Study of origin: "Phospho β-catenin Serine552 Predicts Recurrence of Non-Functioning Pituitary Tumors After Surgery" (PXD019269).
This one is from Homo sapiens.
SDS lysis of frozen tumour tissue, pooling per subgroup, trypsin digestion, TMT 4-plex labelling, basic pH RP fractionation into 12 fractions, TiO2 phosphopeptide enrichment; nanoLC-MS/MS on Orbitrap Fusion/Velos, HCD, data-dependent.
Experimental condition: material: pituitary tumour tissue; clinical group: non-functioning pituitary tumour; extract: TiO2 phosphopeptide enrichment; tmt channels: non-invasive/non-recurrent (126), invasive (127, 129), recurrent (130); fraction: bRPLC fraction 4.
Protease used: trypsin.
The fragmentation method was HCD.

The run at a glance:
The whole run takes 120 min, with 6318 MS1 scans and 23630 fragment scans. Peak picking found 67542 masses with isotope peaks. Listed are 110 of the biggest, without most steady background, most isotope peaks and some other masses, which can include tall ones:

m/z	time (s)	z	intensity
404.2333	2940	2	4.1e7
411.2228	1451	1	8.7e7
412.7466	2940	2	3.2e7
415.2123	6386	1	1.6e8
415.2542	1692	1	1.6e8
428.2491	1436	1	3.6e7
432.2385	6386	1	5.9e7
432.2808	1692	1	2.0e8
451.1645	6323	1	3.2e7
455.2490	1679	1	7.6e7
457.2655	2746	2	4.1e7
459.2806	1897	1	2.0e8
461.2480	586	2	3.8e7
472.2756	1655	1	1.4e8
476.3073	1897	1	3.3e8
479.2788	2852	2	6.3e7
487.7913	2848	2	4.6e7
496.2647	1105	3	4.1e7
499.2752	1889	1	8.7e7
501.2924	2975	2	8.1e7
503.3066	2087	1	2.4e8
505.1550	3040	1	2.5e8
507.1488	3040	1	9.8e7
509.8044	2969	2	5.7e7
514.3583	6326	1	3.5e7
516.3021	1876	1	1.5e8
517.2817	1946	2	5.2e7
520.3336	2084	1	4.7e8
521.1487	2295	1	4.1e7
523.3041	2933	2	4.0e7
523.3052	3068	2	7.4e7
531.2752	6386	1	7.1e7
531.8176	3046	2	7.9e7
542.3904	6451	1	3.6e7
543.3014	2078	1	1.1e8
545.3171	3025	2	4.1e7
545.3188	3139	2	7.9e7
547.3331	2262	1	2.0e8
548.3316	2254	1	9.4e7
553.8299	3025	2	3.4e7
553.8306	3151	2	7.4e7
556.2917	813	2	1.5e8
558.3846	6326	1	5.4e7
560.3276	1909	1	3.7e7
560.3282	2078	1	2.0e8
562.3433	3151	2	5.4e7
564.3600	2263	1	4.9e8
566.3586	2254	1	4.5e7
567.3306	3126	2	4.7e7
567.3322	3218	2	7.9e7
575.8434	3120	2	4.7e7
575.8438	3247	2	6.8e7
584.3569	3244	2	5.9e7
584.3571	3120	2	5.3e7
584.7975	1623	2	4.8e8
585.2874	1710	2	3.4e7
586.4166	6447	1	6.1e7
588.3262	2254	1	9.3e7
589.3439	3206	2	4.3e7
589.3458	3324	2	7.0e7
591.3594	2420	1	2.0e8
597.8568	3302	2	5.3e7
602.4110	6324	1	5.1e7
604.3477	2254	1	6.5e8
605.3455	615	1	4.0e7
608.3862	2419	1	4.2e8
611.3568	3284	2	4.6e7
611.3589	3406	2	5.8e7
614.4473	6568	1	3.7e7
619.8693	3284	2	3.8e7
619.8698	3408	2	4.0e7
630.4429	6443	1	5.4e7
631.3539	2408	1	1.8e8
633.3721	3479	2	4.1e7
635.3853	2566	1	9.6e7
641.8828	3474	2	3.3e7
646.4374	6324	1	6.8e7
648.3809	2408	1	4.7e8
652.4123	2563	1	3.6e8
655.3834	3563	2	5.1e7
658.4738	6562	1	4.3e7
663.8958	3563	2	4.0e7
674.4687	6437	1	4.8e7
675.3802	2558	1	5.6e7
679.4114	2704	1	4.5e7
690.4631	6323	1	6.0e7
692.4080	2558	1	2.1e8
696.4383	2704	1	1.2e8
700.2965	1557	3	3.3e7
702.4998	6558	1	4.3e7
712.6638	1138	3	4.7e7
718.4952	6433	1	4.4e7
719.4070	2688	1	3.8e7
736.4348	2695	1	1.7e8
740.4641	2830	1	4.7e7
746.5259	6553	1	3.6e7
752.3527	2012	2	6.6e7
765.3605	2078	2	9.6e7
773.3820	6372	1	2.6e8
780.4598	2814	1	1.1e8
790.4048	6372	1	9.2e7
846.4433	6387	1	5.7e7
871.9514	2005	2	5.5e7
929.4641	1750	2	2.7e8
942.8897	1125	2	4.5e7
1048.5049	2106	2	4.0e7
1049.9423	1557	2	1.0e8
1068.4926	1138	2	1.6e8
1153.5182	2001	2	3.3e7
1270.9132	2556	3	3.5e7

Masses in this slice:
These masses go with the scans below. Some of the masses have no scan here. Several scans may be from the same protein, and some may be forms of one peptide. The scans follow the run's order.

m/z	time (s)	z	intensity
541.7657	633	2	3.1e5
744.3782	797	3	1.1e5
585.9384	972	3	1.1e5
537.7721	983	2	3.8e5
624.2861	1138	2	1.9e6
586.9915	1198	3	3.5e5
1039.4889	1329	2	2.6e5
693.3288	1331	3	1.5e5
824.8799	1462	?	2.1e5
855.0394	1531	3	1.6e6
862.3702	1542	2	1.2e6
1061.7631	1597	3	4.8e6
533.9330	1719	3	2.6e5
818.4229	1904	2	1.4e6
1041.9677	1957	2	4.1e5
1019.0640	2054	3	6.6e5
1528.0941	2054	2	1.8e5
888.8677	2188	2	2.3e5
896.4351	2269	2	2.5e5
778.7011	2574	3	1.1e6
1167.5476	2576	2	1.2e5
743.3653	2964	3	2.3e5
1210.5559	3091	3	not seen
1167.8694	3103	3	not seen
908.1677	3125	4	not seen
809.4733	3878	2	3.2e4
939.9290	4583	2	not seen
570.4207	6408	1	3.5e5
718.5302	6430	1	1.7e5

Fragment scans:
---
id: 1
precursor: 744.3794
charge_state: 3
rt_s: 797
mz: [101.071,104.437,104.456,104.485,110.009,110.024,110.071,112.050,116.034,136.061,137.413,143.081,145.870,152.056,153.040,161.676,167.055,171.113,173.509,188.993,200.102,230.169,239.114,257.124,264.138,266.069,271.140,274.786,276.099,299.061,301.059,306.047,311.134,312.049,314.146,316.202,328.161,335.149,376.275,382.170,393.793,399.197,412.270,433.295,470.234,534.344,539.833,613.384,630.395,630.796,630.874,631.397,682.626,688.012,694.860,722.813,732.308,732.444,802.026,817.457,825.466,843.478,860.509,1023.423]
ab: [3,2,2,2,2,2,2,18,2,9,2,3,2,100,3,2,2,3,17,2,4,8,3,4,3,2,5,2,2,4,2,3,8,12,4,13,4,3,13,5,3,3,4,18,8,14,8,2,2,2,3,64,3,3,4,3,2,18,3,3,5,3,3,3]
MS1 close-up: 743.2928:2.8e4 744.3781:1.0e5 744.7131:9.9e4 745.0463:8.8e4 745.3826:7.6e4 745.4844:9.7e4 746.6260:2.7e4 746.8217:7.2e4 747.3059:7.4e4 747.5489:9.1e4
Fragment assignments:
imm(Q): 101.071
b(2): 143.081
cleaved tag: 230.169
b(3): 271.140
int. QGQ: 314.146
y(4)^2+: 316.202
int. AQQ: 328.161
y(1): 376.275
b(4)-NH3: 382.170
b(4): 399.197
y(2): 433.295
b(5): 470.234
y(3): 534.344
y(4)-H2O: 613.384
y(4): 631.397
y(5): 732.444
y(6)-NH3: 843.478
y(6): 860.509
Proposed peptides:
1) AAQQAASSSGQGQQAQTPTGK(tmt) (confidence 99%)
Protein: Casein kinase I isoform alpha (CSNK1A1, P48729)

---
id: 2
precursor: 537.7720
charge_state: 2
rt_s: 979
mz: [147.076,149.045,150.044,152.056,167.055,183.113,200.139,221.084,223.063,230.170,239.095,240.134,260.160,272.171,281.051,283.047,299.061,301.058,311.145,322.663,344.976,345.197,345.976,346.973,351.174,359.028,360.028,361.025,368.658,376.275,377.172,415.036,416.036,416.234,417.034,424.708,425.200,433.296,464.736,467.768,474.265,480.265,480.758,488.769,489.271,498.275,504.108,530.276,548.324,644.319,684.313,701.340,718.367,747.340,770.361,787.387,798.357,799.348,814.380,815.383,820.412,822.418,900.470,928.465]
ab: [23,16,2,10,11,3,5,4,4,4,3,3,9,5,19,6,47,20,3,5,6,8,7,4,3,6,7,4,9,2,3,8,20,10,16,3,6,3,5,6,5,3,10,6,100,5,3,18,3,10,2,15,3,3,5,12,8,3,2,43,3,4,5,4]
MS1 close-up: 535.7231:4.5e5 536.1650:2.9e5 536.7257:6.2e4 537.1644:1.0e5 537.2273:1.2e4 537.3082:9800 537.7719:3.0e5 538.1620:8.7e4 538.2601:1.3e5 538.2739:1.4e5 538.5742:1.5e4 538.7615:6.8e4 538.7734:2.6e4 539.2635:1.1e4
Fragment assignments:
y(1): 147.076
cleaved tag: 230.170
y(2): 260.160
b(1): 345.197
b(2): 416.234
b(3): 530.276
b(4): 644.319
b(5)-NH3: 684.313
b(5): 701.340
a(6): 787.387
b(6)-NH3: 798.357
b(6): 815.383
a(7): 900.470
b(7): 928.465
Proposed peptides:
1) (tmt)-DANNGNLQ (confidence 99%)
Protein: Lupus La protein (SSB, P05455)

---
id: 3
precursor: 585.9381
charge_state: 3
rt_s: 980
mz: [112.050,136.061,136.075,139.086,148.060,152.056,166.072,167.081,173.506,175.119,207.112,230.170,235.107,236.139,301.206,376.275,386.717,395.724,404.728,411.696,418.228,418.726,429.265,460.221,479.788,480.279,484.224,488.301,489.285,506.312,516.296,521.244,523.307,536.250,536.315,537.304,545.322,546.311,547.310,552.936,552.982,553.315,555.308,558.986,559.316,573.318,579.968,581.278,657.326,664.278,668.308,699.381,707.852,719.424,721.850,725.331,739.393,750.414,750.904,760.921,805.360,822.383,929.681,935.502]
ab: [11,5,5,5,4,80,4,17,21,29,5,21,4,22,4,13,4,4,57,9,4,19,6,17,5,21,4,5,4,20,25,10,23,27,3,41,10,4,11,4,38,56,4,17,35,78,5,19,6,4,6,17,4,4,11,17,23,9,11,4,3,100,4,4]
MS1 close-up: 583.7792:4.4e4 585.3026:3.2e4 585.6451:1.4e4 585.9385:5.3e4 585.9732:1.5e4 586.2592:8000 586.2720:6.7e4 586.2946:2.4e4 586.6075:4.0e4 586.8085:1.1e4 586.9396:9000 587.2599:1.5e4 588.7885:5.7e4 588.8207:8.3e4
Fragment assignments:
y(1): 175.119
cleaved tag: 230.170
b(1): 301.206
y(8)^2+: 411.696
b(3): 429.265
y(9)^2+: 460.221
y(4): 484.224
a(4): 488.301
b(4): 516.296
a(5): 545.322
b(5)-H2O: 555.308
b(5): 573.318
y(5): 581.278
y(13)^2+: 664.278
y(6): 668.308
y(7): 725.331
b(7)-H3PO4: 739.393
y(8)-NH3: 805.360
y(8): 822.383
Proposed peptides:
1) (tmt)-AAGSGPS(ph)PPGSPGHDR (confidence 99%)
Protein: Phosphatidylinositol 4-kinase type 2-alpha (PI4K2A, Q9BTU6)

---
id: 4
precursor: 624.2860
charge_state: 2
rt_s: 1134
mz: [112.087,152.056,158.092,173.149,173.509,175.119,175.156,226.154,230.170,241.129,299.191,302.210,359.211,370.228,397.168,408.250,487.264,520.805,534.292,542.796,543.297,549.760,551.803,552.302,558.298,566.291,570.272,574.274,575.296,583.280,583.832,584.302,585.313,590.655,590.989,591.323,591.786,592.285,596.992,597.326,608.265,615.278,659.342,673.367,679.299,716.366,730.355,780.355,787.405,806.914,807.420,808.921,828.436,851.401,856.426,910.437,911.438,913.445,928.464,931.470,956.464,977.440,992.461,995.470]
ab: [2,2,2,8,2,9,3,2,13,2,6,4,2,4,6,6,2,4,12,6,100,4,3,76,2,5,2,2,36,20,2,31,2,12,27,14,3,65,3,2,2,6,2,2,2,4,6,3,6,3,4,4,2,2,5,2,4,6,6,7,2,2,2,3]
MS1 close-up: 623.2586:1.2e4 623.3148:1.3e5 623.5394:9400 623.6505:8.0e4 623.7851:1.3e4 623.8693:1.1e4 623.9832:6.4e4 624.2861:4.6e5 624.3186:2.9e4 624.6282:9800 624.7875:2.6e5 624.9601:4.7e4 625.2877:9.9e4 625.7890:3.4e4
Fragment assignments:
imm(R-NH3): 112.087
y(1)-NH3: 158.092
y(1): 175.119
cleaved tag: 230.170
b(2)-H3PO4: 370.228
b(1): 397.168
y(4)-CH4SO: 487.264
y(5)-CH4SO: 558.298
parent-H3PO4^2+: 575.296
parent-CH4SO^2+: 592.285
b(4)-H2O: 608.265
parent-H2O^2+: 615.278
y(6)-CH4SO: 659.342
b(5)-H2O: 679.299
y(7)-CH4SO: 716.366
y(7): 780.355
y(8)-CH4SO: 787.405
b(7)-H3PO4: 828.436
y(8): 851.401
Proposed peptides:
1) (tmt)-S(ph)AGTATQM(ox)R (confidence 90%)
Protein: Bcl2-associated agonist of cell death (BAD, Q92934)

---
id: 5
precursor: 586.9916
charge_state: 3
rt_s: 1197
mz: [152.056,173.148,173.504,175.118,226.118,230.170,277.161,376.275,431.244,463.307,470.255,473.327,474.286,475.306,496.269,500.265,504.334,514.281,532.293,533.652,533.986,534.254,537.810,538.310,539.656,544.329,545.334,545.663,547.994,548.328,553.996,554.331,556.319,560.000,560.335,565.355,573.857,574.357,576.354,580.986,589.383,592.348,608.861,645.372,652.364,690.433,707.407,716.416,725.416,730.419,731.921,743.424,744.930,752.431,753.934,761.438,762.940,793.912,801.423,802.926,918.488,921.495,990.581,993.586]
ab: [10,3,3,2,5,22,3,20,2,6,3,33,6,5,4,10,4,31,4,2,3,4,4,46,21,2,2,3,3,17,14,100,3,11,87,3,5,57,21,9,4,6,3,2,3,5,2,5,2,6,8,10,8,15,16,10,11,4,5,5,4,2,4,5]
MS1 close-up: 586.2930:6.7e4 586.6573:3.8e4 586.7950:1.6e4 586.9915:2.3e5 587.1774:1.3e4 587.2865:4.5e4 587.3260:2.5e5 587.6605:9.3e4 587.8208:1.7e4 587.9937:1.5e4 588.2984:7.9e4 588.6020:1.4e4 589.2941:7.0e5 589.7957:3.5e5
Fragment assignments:
cleaved tag: 230.170
y(1): 376.275
y(2): 463.307
y(4)^2+: 475.306
b(4)-H3PO4: 514.281
parent-H3PO4^3+: 554.331
y(6)-H2O^2+: 565.355
y(6)^2+: 574.357
parent-H2O^3+: 580.986
y(3): 592.348
Proposed peptides:
1) (tmt)-GGTS(ph)PTK(tmt)ESK(tmt) (confidence 90%)
2) (tmt)-GGTSPT(ph)K(tmt)ESK(tmt) (confidence 10%)
Protein: Ankyrin-2 (ANK2, Q01484)

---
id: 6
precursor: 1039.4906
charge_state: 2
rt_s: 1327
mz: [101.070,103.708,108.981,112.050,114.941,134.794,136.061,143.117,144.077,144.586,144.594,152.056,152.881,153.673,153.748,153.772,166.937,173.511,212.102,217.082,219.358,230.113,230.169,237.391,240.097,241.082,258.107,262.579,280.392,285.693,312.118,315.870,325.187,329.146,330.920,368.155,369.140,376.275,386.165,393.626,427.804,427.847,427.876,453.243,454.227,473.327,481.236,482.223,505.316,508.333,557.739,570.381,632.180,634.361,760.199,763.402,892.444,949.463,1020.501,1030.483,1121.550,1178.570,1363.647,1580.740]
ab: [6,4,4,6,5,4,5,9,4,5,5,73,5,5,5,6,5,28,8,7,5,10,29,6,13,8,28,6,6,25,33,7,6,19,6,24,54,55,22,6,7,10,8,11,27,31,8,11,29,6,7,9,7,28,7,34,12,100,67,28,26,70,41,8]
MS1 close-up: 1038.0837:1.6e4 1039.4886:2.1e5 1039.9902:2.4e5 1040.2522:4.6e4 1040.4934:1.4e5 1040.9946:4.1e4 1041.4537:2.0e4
Fragment assignments:
a(1): 101.070
int. SE: 217.082
a(2): 230.113
cleaved tag: 230.169
b(2)-H2O: 240.097
b(2)-NH3: 241.082
b(2): 258.107
b(3)-NH3: 312.118
b(3): 329.146
b(4)-H2O: 368.155
b(4)-NH3: 369.140
y(1): 376.275
b(4): 386.165
b(5)-H2O: 481.236
b(5)-NH3: 482.223
y(2): 505.316
y(3): 634.361
y(4): 763.402
y(5): 892.444
y(6): 949.463
y(7): 1020.501
parent-H2O^2+: 1030.483
y(8): 1121.550
y(9): 1178.570
y(11): 1363.647
Proposed peptides:
1) QEAGISEGQGTAGEEEEK(tmt) (confidence 99%)
Protein: Density-regulated protein (DENR, O43583)

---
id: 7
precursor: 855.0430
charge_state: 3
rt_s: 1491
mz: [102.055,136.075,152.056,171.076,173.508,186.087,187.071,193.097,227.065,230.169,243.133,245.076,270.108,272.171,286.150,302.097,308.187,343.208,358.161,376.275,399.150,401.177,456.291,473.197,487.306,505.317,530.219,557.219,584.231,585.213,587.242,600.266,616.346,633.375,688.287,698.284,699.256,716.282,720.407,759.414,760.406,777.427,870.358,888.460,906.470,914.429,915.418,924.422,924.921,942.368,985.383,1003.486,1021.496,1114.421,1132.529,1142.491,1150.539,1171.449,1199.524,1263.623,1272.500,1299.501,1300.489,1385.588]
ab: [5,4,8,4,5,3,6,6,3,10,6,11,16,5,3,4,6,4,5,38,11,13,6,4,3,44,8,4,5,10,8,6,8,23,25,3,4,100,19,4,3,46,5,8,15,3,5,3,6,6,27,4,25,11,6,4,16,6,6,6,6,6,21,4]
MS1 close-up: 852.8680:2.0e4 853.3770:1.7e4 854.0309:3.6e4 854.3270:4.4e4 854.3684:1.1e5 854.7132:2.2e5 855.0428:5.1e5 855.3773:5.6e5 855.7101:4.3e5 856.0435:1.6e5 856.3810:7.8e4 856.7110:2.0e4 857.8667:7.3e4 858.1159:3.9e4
Fragment assignments:
imm(E): 102.055
cleaved tag: 230.169
y(2)-NH3: 286.150
b(9)-H2O^2+: 698.284
b(5): 870.358
b(6): 985.383
y(10)-H2O: 1132.529
y(10): 1150.539
b(7): 1171.449
y(11): 1263.623
b(8): 1300.489
Proposed peptides:
1) (tmt)-RDS(ph)SDDWEIPDGQIT(ph)VGQR (confidence 45%)
2) (tmt)-RDSS(ph)DDWEIPDGQIT(ph)VGQR (confidence 45%)
Protein: Serine/threonine-protein kinase B-raf (BRAF, P15056)

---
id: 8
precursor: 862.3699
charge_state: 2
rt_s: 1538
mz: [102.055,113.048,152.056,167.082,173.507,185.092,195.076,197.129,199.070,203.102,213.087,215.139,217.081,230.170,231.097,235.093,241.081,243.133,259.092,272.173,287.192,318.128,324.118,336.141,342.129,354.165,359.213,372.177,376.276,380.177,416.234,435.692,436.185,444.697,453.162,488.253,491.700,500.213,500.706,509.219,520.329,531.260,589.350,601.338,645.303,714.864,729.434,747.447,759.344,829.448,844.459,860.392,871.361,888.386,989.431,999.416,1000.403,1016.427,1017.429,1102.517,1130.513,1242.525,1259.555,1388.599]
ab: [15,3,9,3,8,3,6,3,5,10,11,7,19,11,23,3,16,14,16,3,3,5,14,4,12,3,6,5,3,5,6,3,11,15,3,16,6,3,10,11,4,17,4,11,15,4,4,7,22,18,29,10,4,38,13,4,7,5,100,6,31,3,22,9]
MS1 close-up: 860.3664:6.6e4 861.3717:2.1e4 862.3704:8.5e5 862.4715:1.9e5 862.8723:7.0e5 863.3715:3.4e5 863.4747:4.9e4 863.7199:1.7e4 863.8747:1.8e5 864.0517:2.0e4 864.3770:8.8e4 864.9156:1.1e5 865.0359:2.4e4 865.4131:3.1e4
Fragment assignments:
imm(E): 102.055
int. ET-CO: 203.102
int. ET-H2O: 213.087
int. EL-CO: 215.139
y(2)-H2O: 217.081
cleaved tag: 230.170
int. ET: 231.097
y(2): 235.093
int. EE-H2O: 241.081
int. EL: 243.133
int. EE: 259.092
b(1): 287.192
y(3)-H2O: 318.128
y(3): 336.141
int. EEL-H2O: 354.165
int. EEL: 372.177
b(2): 416.234
b(3): 531.260
b(4): 645.303
b(5): 759.344
a(6): 860.392
b(6)-NH3: 871.361
b(6): 888.386
a(7): 989.431
b(7)-H2O: 999.416
b(7)-NH3: 1000.403
b(7): 1017.429
a(8): 1102.517
b(8): 1130.513
b(9)-NH3: 1242.525
b(9): 1259.555
b(10): 1388.599
Proposed peptides:
1) (tmt)-GEDNNEELEETES (confidence 99%)
Protein: Roundabout homolog 1 (ROBO1, Q9Y6N7)

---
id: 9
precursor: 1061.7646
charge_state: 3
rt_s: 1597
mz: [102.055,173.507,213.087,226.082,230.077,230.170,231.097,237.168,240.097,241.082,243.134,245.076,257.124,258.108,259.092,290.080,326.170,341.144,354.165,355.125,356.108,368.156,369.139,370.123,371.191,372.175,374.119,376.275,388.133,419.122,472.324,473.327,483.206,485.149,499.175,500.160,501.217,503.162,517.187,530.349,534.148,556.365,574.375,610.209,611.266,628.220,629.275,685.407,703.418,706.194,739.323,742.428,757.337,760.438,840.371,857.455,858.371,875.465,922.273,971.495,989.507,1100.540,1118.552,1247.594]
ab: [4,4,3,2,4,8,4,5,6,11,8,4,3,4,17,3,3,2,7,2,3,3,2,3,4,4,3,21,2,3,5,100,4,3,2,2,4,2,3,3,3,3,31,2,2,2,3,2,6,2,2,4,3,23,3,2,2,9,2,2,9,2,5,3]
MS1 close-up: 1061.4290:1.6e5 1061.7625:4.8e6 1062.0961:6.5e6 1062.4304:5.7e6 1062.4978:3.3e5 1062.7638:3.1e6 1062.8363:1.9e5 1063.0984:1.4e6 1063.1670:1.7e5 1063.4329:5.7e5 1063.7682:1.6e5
Fragment assignments:
a(1): 102.055
int. ND: 230.077
cleaved tag: 230.170
a(2): 231.097
y(2)^2+: 237.168
int. EQ-H2O: 240.097
b(2)-H2O: 241.082
int. EL: 243.134
int. ED: 245.076
int. QQ: 257.124
int. EQ: 258.108
b(2): 259.092
int. C(cam)E: 290.080
b(3)-H2O: 354.165
int. EED-H2O: 356.108
int. EEE-H2O: 370.123
int. LEQ: 371.191
b(3): 372.175
int. EED: 374.119
y(1): 376.275
int. EEE: 388.133
int. C(cam)EE: 419.122
y(2): 473.327
b(4)-H2O: 483.206
b(4): 501.217
int. EEDE: 503.162
int. DC(cam)EE: 534.148
y(3)-H2O: 556.365
y(3): 574.375
b(5)-H2O: 611.266
b(5): 629.275
y(4)-H2O: 685.407
y(4): 703.418
b(6)-H2O: 739.323
y(5)-H2O: 742.428
b(6): 757.337
y(5): 760.438
b(7)-H2O: 840.371
y(6)-H2O: 857.455
y(6): 875.465
y(7)-H2O: 971.495
y(7): 989.507
y(8)-H2O: 1100.540
y(8): 1118.552
y(9): 1247.594
Proposed peptides:
1) EELEQQTDGDC(cam)EEDEEEENDGETPK(tmt) (confidence 99%)
Protein: Translocation protein SEC62 (SEC62, Q99442)

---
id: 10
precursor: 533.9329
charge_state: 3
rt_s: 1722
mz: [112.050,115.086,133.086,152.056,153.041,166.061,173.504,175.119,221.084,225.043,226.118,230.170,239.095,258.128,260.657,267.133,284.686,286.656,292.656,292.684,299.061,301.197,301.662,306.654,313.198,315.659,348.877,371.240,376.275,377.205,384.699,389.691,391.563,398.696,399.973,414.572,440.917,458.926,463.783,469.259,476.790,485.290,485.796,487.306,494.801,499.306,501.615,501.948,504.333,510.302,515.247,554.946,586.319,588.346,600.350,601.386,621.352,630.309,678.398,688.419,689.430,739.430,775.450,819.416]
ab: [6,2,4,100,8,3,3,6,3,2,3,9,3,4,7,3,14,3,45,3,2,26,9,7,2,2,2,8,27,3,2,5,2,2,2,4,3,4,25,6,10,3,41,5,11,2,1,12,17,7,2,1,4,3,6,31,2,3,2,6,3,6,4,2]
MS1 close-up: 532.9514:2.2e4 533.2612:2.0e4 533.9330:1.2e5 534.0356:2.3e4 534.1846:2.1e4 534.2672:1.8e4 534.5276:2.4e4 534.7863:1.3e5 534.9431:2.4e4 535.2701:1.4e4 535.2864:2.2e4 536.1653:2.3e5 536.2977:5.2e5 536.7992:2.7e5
Fragment assignments:
cleaved tag: 230.170
y(3)-NH3^2+: 292.684
y(3)^2+: 301.197
y(1): 376.275
b(1): 377.205
y(2)-NH3: 487.306
y(2): 504.333
y(3): 601.386
b(4)-H3PO4: 630.309
y(4): 688.419
y(5): 775.450
Proposed peptides:
1) (tmt)-M(ox)SS(ph)PPSSPQK(tmt) (confidence 75%)
2) (tmt)-M(ox)S(ph)SPPSSPQK(tmt) (confidence 20%)
Protein: Fibronectin type-III domain-containing protein 3A (FNDC3A, Q9Y2H6)

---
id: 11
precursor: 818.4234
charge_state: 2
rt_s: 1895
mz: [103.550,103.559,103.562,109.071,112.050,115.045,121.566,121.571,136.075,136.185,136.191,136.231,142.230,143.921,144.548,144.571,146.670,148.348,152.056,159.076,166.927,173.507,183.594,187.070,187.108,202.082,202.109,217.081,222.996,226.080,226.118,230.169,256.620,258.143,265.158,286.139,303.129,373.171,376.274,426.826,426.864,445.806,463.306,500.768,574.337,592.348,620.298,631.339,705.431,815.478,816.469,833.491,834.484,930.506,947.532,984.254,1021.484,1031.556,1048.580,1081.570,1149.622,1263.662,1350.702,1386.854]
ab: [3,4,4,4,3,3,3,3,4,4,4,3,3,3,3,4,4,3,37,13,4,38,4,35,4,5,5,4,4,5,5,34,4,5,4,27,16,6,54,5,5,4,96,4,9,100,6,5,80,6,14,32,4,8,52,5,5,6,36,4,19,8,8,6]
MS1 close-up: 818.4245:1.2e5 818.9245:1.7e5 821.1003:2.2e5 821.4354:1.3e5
Fragment assignments:
a(2): 159.076
b(2): 187.070
int. VS: 187.108
int. SN: 202.082
int. ES: 217.081
cleaved tag: 230.169
a(3): 258.143
b(3): 286.139
int. SNT: 303.129
b(4): 373.171
y(1): 376.274
y(2): 463.306
y(3)-H2O: 574.337
y(3): 592.348
y(4): 705.431
y(5)-H2O: 815.478
y(5)-NH3: 816.469
y(5): 833.491
y(6)-NH3: 930.506
y(6): 947.532
y(7)-NH3: 1031.556
y(7): 1048.580
y(8): 1149.622
y(9): 1263.662
y(10): 1350.702
Proposed peptides:
1) DAVSNTTNQLESK(tmt) (confidence 99%)
Protein: Kinectin (KTN1, Q86UP2)

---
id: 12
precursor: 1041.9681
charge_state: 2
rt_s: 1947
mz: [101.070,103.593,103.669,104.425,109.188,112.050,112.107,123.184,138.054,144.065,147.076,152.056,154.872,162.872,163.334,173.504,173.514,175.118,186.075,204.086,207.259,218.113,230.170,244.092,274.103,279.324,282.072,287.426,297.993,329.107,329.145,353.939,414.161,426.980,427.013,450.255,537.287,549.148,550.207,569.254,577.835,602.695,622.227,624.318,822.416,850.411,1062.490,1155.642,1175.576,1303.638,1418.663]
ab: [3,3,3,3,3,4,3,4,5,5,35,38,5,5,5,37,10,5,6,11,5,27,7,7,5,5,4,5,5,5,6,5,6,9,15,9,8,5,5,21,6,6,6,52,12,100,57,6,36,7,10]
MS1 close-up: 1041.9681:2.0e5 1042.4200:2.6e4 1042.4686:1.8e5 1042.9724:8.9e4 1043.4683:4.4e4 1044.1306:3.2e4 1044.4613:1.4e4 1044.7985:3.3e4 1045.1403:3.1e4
Fragment assignments:
imm(Q): 101.070
y(1): 147.076
y(2): 218.113
cleaved tag: 230.170
int. QD: 244.092
int. GSE: 274.103
y(3)-H2O: 329.145
b(2): 450.255
b(3): 537.287
int. PDIQD: 569.254
b(4): 624.318
a(6): 822.416
b(6): 850.411
b(8): 1062.490
b(9): 1175.576
b(10): 1303.638
b(11): 1418.663
Proposed peptides:
1) (tmt)-GYSSPEPDIQDSSGSEAQ (confidence 99%)
Protein: Oxysterol-binding protein-related protein 8 (OSBPL8, Q9BZF1)

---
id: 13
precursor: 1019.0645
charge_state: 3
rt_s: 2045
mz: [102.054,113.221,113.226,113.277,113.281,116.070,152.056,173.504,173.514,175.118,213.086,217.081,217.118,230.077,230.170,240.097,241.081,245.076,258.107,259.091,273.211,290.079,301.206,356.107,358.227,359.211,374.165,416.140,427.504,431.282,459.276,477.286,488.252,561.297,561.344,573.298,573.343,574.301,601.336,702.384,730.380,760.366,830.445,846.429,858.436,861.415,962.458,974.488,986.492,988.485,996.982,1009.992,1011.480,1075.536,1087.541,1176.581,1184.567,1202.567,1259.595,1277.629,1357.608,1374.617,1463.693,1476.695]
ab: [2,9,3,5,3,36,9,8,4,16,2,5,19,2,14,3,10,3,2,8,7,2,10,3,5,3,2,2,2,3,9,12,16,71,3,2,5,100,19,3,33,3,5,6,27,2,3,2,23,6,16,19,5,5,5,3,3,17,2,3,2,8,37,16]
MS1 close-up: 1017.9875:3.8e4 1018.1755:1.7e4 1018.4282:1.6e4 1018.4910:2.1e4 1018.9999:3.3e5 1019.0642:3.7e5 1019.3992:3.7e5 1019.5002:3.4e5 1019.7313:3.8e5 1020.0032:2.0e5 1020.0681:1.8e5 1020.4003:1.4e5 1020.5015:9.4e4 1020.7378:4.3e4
Fragment assignments:
imm(E): 102.054
y(1): 116.070
y(2): 217.118
cleaved tag: 230.170
b(1): 359.211
int. ENDG: 416.140
b(2): 488.252
a(3): 573.343
b(3): 601.336
a(4): 702.384
b(4): 730.380
a(5): 830.445
b(5): 858.436
b(6): 986.492
b(7): 1087.541
b(8)-H2O: 1184.567
b(8): 1202.567
b(9): 1259.595
b(10): 1374.617
Proposed peptides:
1) (tmt)-EELEQQTDGDC(cam)EEDEEEENDGETP (confidence 99%)
Protein: Translocation protein SEC62 (SEC62, Q99442)

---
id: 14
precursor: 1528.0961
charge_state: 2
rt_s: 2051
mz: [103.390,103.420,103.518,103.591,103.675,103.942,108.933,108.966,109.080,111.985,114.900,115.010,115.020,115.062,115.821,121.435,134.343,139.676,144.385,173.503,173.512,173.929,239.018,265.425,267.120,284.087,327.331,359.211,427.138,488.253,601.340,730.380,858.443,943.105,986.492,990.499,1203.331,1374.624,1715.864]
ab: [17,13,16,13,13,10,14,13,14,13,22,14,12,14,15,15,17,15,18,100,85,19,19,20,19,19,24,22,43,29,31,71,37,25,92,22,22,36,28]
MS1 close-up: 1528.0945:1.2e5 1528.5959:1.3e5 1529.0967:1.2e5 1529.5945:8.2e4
Same neutral mass as scan 13, in a different charge state and at about the same time. The peaks in common include that scan's b(1), b(2), b(3), b(4), b(5), b(6) and b(10).
Fragment assignments:
b(1): 359.211
b(2): 488.253
b(3): 601.340
b(4): 730.380
b(5): 858.443
b(6): 986.492
b(10): 1374.624
Proposed peptides:
1) (tmt)-EELEQQTDGDC(cam)EEDEEEENDGETP (confidence 90%)
Protein: Translocation protein SEC62 (SEC62, Q99442)

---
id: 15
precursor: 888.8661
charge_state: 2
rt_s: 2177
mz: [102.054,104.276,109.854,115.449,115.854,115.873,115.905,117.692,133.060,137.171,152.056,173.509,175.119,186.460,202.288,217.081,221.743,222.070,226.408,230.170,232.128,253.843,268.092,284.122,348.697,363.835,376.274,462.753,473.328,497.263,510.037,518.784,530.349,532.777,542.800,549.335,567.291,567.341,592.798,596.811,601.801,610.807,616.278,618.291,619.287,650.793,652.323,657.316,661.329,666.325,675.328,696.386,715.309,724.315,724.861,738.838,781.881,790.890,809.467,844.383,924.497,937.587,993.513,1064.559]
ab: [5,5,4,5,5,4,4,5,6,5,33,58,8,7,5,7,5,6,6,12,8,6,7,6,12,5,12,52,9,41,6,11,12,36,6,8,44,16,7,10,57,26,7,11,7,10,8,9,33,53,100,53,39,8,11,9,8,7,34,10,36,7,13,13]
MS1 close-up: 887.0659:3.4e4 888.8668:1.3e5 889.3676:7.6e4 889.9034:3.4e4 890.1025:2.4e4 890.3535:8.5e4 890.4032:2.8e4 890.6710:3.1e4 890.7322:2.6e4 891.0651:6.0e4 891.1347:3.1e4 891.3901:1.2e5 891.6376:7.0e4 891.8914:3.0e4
Fragment assignments:
imm(E): 102.054
y(1): 133.060
cleaved tag: 230.170
y(2): 232.128
b(6)^2+: 462.753
b(7)-H3PO4^2+: 497.263
b(8)-H3PO4^2+: 532.777
b(3)-H2O: 549.335
b(3): 567.341
b(9)-H3PO4^2+: 616.278
b(4): 696.386
b(11)-H3PO4^2+: 724.315
b(5): 809.467
b(6): 924.497
b(7)-H3PO4: 993.513
b(8)-H3PO4: 1064.559
Proposed peptides:
1) (tmt)-ISHELDS(ph)AS(ph)SEVN (confidence 70%)
2) (tmt)-ISHELDS(ph)ASS(ph)EVN (confidence 25%)
Protein: Osteopontin (SPP1, P10451)

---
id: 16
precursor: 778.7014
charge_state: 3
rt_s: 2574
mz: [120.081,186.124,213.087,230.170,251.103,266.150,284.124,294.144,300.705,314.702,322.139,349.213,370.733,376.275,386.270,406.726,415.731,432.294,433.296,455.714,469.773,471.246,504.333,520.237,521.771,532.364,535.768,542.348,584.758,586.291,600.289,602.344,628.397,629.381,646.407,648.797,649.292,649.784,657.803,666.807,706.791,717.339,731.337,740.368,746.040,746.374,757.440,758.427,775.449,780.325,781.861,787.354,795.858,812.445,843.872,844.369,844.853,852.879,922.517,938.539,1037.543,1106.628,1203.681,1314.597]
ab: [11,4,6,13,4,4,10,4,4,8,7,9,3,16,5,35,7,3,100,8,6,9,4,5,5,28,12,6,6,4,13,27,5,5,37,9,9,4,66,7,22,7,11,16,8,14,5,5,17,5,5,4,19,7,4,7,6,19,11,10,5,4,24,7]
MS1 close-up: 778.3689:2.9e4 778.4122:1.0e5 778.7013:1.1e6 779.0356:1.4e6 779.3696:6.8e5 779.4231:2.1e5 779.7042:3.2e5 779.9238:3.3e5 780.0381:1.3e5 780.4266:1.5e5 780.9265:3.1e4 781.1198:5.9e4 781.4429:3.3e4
Fragment assignments:
imm(F): 120.081
cleaved tag: 230.170
b(3)^2+: 314.702
b(4)-H3PO4^2+: 349.213
y(1): 376.275
b(1): 386.270
b(5)-H3PO4^2+: 406.726
y(2): 433.296
b(5)^2+: 455.714
b(6)-H3PO4^2+: 471.246
b(6)^2+: 520.237
y(3): 532.364
b(7)-H3PO4^2+: 535.768
b(7)^2+: 584.758
b(8)-H3PO4^2+: 600.289
b(3): 628.397
y(4)-NH3: 629.381
y(4): 646.407
b(9)-H3PO4^2+: 657.803
b(9)^2+: 706.791
b(10)-H3PO4^2+: 731.337
parent-H3PO4^3+: 746.040
parent-H3PO4^3+ isotope: 746.374
y(5)-H2O: 757.440
y(5)-NH3: 758.427
y(5): 775.449
b(10)^2+: 780.325
b(11)-H3PO4^2+: 795.858
b(5)-H3PO4: 812.445
b(11)^2+: 844.853
b(12)-H3PO4^2+: 852.879
y(6): 922.517
y(7): 1037.543
b(9)-H3PO4: 1314.597
Proposed peptides:
1) (tmt)-RIES(ph)DEEEDFENVGK(tmt) (confidence 99%)
Protein: Remodeling and spacing factor 1 (RSF1, Q96T23)

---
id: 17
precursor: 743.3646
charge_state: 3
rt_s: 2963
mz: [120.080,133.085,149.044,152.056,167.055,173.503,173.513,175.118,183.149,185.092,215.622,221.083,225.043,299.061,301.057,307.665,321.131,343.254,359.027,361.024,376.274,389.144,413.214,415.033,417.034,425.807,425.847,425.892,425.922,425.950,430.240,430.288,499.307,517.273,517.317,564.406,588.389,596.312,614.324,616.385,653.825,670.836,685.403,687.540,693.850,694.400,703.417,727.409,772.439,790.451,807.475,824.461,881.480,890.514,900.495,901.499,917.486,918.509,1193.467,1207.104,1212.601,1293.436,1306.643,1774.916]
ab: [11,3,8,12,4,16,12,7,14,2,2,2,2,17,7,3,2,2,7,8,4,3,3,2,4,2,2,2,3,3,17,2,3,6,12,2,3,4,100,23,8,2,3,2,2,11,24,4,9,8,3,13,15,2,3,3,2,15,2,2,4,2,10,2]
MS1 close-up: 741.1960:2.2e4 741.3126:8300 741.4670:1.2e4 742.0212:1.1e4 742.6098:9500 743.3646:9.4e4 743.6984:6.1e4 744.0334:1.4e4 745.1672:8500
Fragment assignments:
imm(F): 120.080
y(1): 175.118
int. PS: 185.092
y(4)^2+: 215.622
y(6)^2+: 307.665
b(1): 343.254
y(4)-NH3: 413.214
y(4): 430.240
b(2): 430.288
b(3)-H2O: 499.307
y(5): 517.273
b(3): 517.317
a(4): 588.389
y(6)-H2O: 596.312
y(6): 614.324
b(4): 616.385
y(13)-H3PO4^2+: 670.836
b(5)-H2O: 685.403
b(5): 703.417
y(7): 727.409
b(6)-H2O: 772.439
b(6): 790.451
y(8): 824.461
y(9): 881.480
a(7): 890.514
b(7)-H2O: 900.495
b(7)-H2O isotope: 901.499
b(7): 918.509
y(12)-H3PO4: 1212.601
b(11)-H3PO4: 1306.643
Proposed peptides:
1) (tmt)-ISSVSSQFS(ph)DGPIPSPSAR (confidence 99%)
Protein: Receptor-type tyrosine-protein phosphatase N2 (PTPRN2, Q92932)

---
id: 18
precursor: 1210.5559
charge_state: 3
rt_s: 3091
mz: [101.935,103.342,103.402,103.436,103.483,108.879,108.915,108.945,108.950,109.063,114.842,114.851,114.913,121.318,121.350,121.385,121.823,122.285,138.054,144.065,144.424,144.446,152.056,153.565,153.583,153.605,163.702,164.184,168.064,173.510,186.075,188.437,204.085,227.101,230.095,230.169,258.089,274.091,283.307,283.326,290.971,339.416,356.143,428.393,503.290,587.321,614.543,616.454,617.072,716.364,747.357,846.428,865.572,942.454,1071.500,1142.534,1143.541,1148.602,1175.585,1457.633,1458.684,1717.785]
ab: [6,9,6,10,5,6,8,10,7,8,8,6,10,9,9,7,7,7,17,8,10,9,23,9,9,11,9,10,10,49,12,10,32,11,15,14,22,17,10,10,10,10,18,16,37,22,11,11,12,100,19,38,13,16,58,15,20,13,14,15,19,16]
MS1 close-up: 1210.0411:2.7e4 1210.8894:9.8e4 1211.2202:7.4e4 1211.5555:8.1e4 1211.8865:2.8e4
Fragment assignments:
cleaved tag: 230.169
int. EPE: 356.143
y(4): 503.290
b(3): 587.321
b(4): 716.364
y(6): 747.357
y(7): 846.428
b(6): 942.454
b(7): 1071.500
b(8): 1142.534
b(8) isotope: 1143.541
y(10): 1175.585
b(11): 1457.633
y(13): 1458.684
Proposed peptides:
1) (tmt)-EEVEPEEAEEGISEQPC(cam)PADTEVVEDSLRQ (confidence 90%)
Protein: Thioredoxin-related transmembrane protein 4 (TMX4, Q9H1E5)

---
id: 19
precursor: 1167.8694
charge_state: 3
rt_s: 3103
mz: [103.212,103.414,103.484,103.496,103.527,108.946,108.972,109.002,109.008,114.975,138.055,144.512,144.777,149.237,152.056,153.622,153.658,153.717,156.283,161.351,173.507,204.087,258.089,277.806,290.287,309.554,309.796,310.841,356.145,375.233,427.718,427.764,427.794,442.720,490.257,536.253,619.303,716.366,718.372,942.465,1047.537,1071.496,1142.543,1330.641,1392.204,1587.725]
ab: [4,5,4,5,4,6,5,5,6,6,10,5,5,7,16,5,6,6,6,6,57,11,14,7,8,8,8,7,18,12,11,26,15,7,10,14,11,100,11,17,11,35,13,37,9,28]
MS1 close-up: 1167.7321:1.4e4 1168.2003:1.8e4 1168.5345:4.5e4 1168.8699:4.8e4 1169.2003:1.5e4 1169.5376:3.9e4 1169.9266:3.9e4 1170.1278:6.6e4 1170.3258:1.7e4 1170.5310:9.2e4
Against scan 18, the neutral mass is about 128.06 Da lighter. Recurring here: scan 18's b(4), b(6), b(7) and b(8). Moved by the same mass: scan 18's y(4) to 375.233 (y(3) here), y(6) to 619.303 (y(5) here), y(7) to 718.372 (y(6) here), y(10) to 1047.537 (y(9) here), y(13) to 1330.641 (y(12) here).
Fragment assignments:
int. PC(cam): 258.089
int. EPE: 356.145
y(3): 375.233
y(4): 490.257
y(5): 619.303
b(4): 716.366
y(6): 718.372
b(6): 942.465
y(9): 1047.537
b(7): 1071.496
b(8): 1142.543
y(12): 1330.641
y(14): 1587.725
Proposed peptides:
1) (tmt)-EEVEPEEAEEGISEQPC(cam)PADTEVVEDSLR (confidence 90%)
Protein: Thioredoxin-related transmembrane protein 4 (TMX4, Q9H1E5)

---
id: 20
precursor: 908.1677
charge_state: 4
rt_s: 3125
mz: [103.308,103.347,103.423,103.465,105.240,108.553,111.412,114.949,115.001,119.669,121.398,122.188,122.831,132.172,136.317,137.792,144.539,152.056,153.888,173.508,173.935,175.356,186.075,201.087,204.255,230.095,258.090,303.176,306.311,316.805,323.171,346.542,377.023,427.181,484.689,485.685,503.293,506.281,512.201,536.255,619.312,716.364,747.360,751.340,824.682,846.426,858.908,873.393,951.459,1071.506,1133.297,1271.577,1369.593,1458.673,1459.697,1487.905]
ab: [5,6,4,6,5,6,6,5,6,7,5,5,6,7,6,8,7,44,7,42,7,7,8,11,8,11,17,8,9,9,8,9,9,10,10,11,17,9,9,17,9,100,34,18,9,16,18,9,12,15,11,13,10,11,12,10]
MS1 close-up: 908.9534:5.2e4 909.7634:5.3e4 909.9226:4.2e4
Same neutral mass as scan 18, at another charge. The peaks in common include scan 18's b(4), b(7), y(4), y(6) and y(7).
Fragment assignments:
y(2): 303.176
int. PEEA: 427.181
y(4): 503.293
b(4): 716.364
y(6): 747.360
y(7): 846.426
b(7): 1071.506
b(9): 1271.577
Proposed peptides:
1) (tmt)-EEVEPEEAEEGISEQPC(cam)PADTEVVEDSLRQ (confidence 60%)
2) another sequence or form (confidence 40%)
Protein: Thioredoxin-related transmembrane protein 4 (TMX4, Q9H1E5), if the peptide is right

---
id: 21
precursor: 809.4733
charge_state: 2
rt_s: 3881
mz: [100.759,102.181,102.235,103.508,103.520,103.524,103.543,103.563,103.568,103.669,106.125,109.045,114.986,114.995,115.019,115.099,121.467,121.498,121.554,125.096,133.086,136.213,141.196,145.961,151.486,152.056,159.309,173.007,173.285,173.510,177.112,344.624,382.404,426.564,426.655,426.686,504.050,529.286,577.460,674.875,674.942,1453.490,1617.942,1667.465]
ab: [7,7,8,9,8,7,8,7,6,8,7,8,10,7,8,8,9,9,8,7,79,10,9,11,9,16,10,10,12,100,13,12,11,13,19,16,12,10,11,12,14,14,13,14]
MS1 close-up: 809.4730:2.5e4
Fragment assignments: none
Proposed peptides: unidentified

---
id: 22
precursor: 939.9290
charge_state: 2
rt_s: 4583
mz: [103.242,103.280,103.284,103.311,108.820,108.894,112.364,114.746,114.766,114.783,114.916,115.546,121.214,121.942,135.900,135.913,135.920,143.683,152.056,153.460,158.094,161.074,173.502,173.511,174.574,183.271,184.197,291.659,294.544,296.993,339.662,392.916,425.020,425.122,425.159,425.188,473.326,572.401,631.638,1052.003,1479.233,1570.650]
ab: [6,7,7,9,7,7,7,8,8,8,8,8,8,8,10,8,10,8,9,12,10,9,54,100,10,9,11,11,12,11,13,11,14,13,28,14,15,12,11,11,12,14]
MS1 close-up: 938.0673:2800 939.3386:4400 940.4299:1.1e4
Fragment assignments: none
Proposed peptides: no confident match

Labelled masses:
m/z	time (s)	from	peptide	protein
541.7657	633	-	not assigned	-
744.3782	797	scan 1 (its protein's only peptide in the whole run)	AAQQAASSSGQGQQAQTPTGK(tmt)	CSNK1A1 (rests on one peptide)
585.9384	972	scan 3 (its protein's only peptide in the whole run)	(tmt)-AAGSGPS(ph)PPGSPGHDR	PI4K2A (rests on one peptide)
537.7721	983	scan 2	(tmt)-DANNGNLQ	SSB
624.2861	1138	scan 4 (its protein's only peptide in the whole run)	(tmt)-S(ph)AGTATQM(ox)R	BAD (rests on one peptide)
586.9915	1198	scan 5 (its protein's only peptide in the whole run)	(tmt)-GGTS(ph)PTK(tmt)ESK(tmt) (site uncertain)	ANK2 (rests on one peptide)
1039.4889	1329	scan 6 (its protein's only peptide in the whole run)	QEAGISEGQGTAGEEEEK(tmt)	DENR (rests on one peptide)
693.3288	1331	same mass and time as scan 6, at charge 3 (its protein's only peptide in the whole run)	QEAGISEGQGTAGEEEEK(tmt)	DENR (rests on one peptide)
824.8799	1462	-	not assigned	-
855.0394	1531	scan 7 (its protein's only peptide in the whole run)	(tmt)-RDS(ph)SDDWEIPDGQIT(ph)VGQR (site uncertain)	BRAF (rests on one peptide)
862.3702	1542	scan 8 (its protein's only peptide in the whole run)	(tmt)-GEDNNEELEETES	ROBO1 (rests on one peptide)
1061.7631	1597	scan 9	EELEQQTDGDC(cam)EEDEEEENDGETPK(tmt)	SEC62
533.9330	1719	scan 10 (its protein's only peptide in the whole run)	(tmt)-M(ox)SS(ph)PPSSPQK(tmt) (site uncertain)	FNDC3A (rests on one peptide)
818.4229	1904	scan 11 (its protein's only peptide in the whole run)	DAVSNTTNQLESK(tmt)	KTN1 (rests on one peptide)
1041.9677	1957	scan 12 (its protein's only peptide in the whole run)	(tmt)-GYSSPEPDIQDSSGSEAQ	OSBPL8 (rests on one peptide)
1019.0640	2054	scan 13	(tmt)-EELEQQTDGDC(cam)EEDEEEENDGETP	SEC62
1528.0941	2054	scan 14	(tmt)-EELEQQTDGDC(cam)EEDEEEENDGETP	SEC62
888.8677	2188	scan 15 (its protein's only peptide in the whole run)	(tmt)-ISHELDS(ph)AS(ph)SEVN (site uncertain)	SPP1 (rests on one peptide)
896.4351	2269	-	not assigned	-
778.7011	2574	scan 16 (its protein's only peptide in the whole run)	(tmt)-RIES(ph)DEEEDFENVGK(tmt)	RSF1 (rests on one peptide)
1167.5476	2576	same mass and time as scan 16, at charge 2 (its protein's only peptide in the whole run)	(tmt)-RIES(ph)DEEEDFENVGK(tmt)	RSF1 (rests on one peptide)
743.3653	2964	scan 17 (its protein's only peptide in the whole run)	(tmt)-ISSVSSQFS(ph)DGPIPSPSAR	PTPRN2 (rests on one peptide)
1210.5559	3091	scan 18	(tmt)-EEVEPEEAEEGISEQPC(cam)PADTEVVEDSLRQ	TMX4
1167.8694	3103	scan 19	(tmt)-EEVEPEEAEEGISEQPC(cam)PADTEVVEDSLR	TMX4
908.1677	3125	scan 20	(tmt)-EEVEPEEAEEGISEQPC(cam)PADTEVVEDSLRQ (uncertain)	TMX4, if the peptide is right
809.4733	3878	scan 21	not assigned	-
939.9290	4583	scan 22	not assigned	-
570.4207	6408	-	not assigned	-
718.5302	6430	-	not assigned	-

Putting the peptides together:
- Scans 9, 13 and 14: 2 peptides of Translocation protein SEC62 (SEC62, Q99442). These scans cover residues 369-393 of its 399 residues.
- Scans 18 and 19: 2 peptides of Thioredoxin-related transmembrane protein 4 (TMX4, Q9H1E5). These scans cover residues 310-339 of its 349 residues. Scan 20 may belong here too.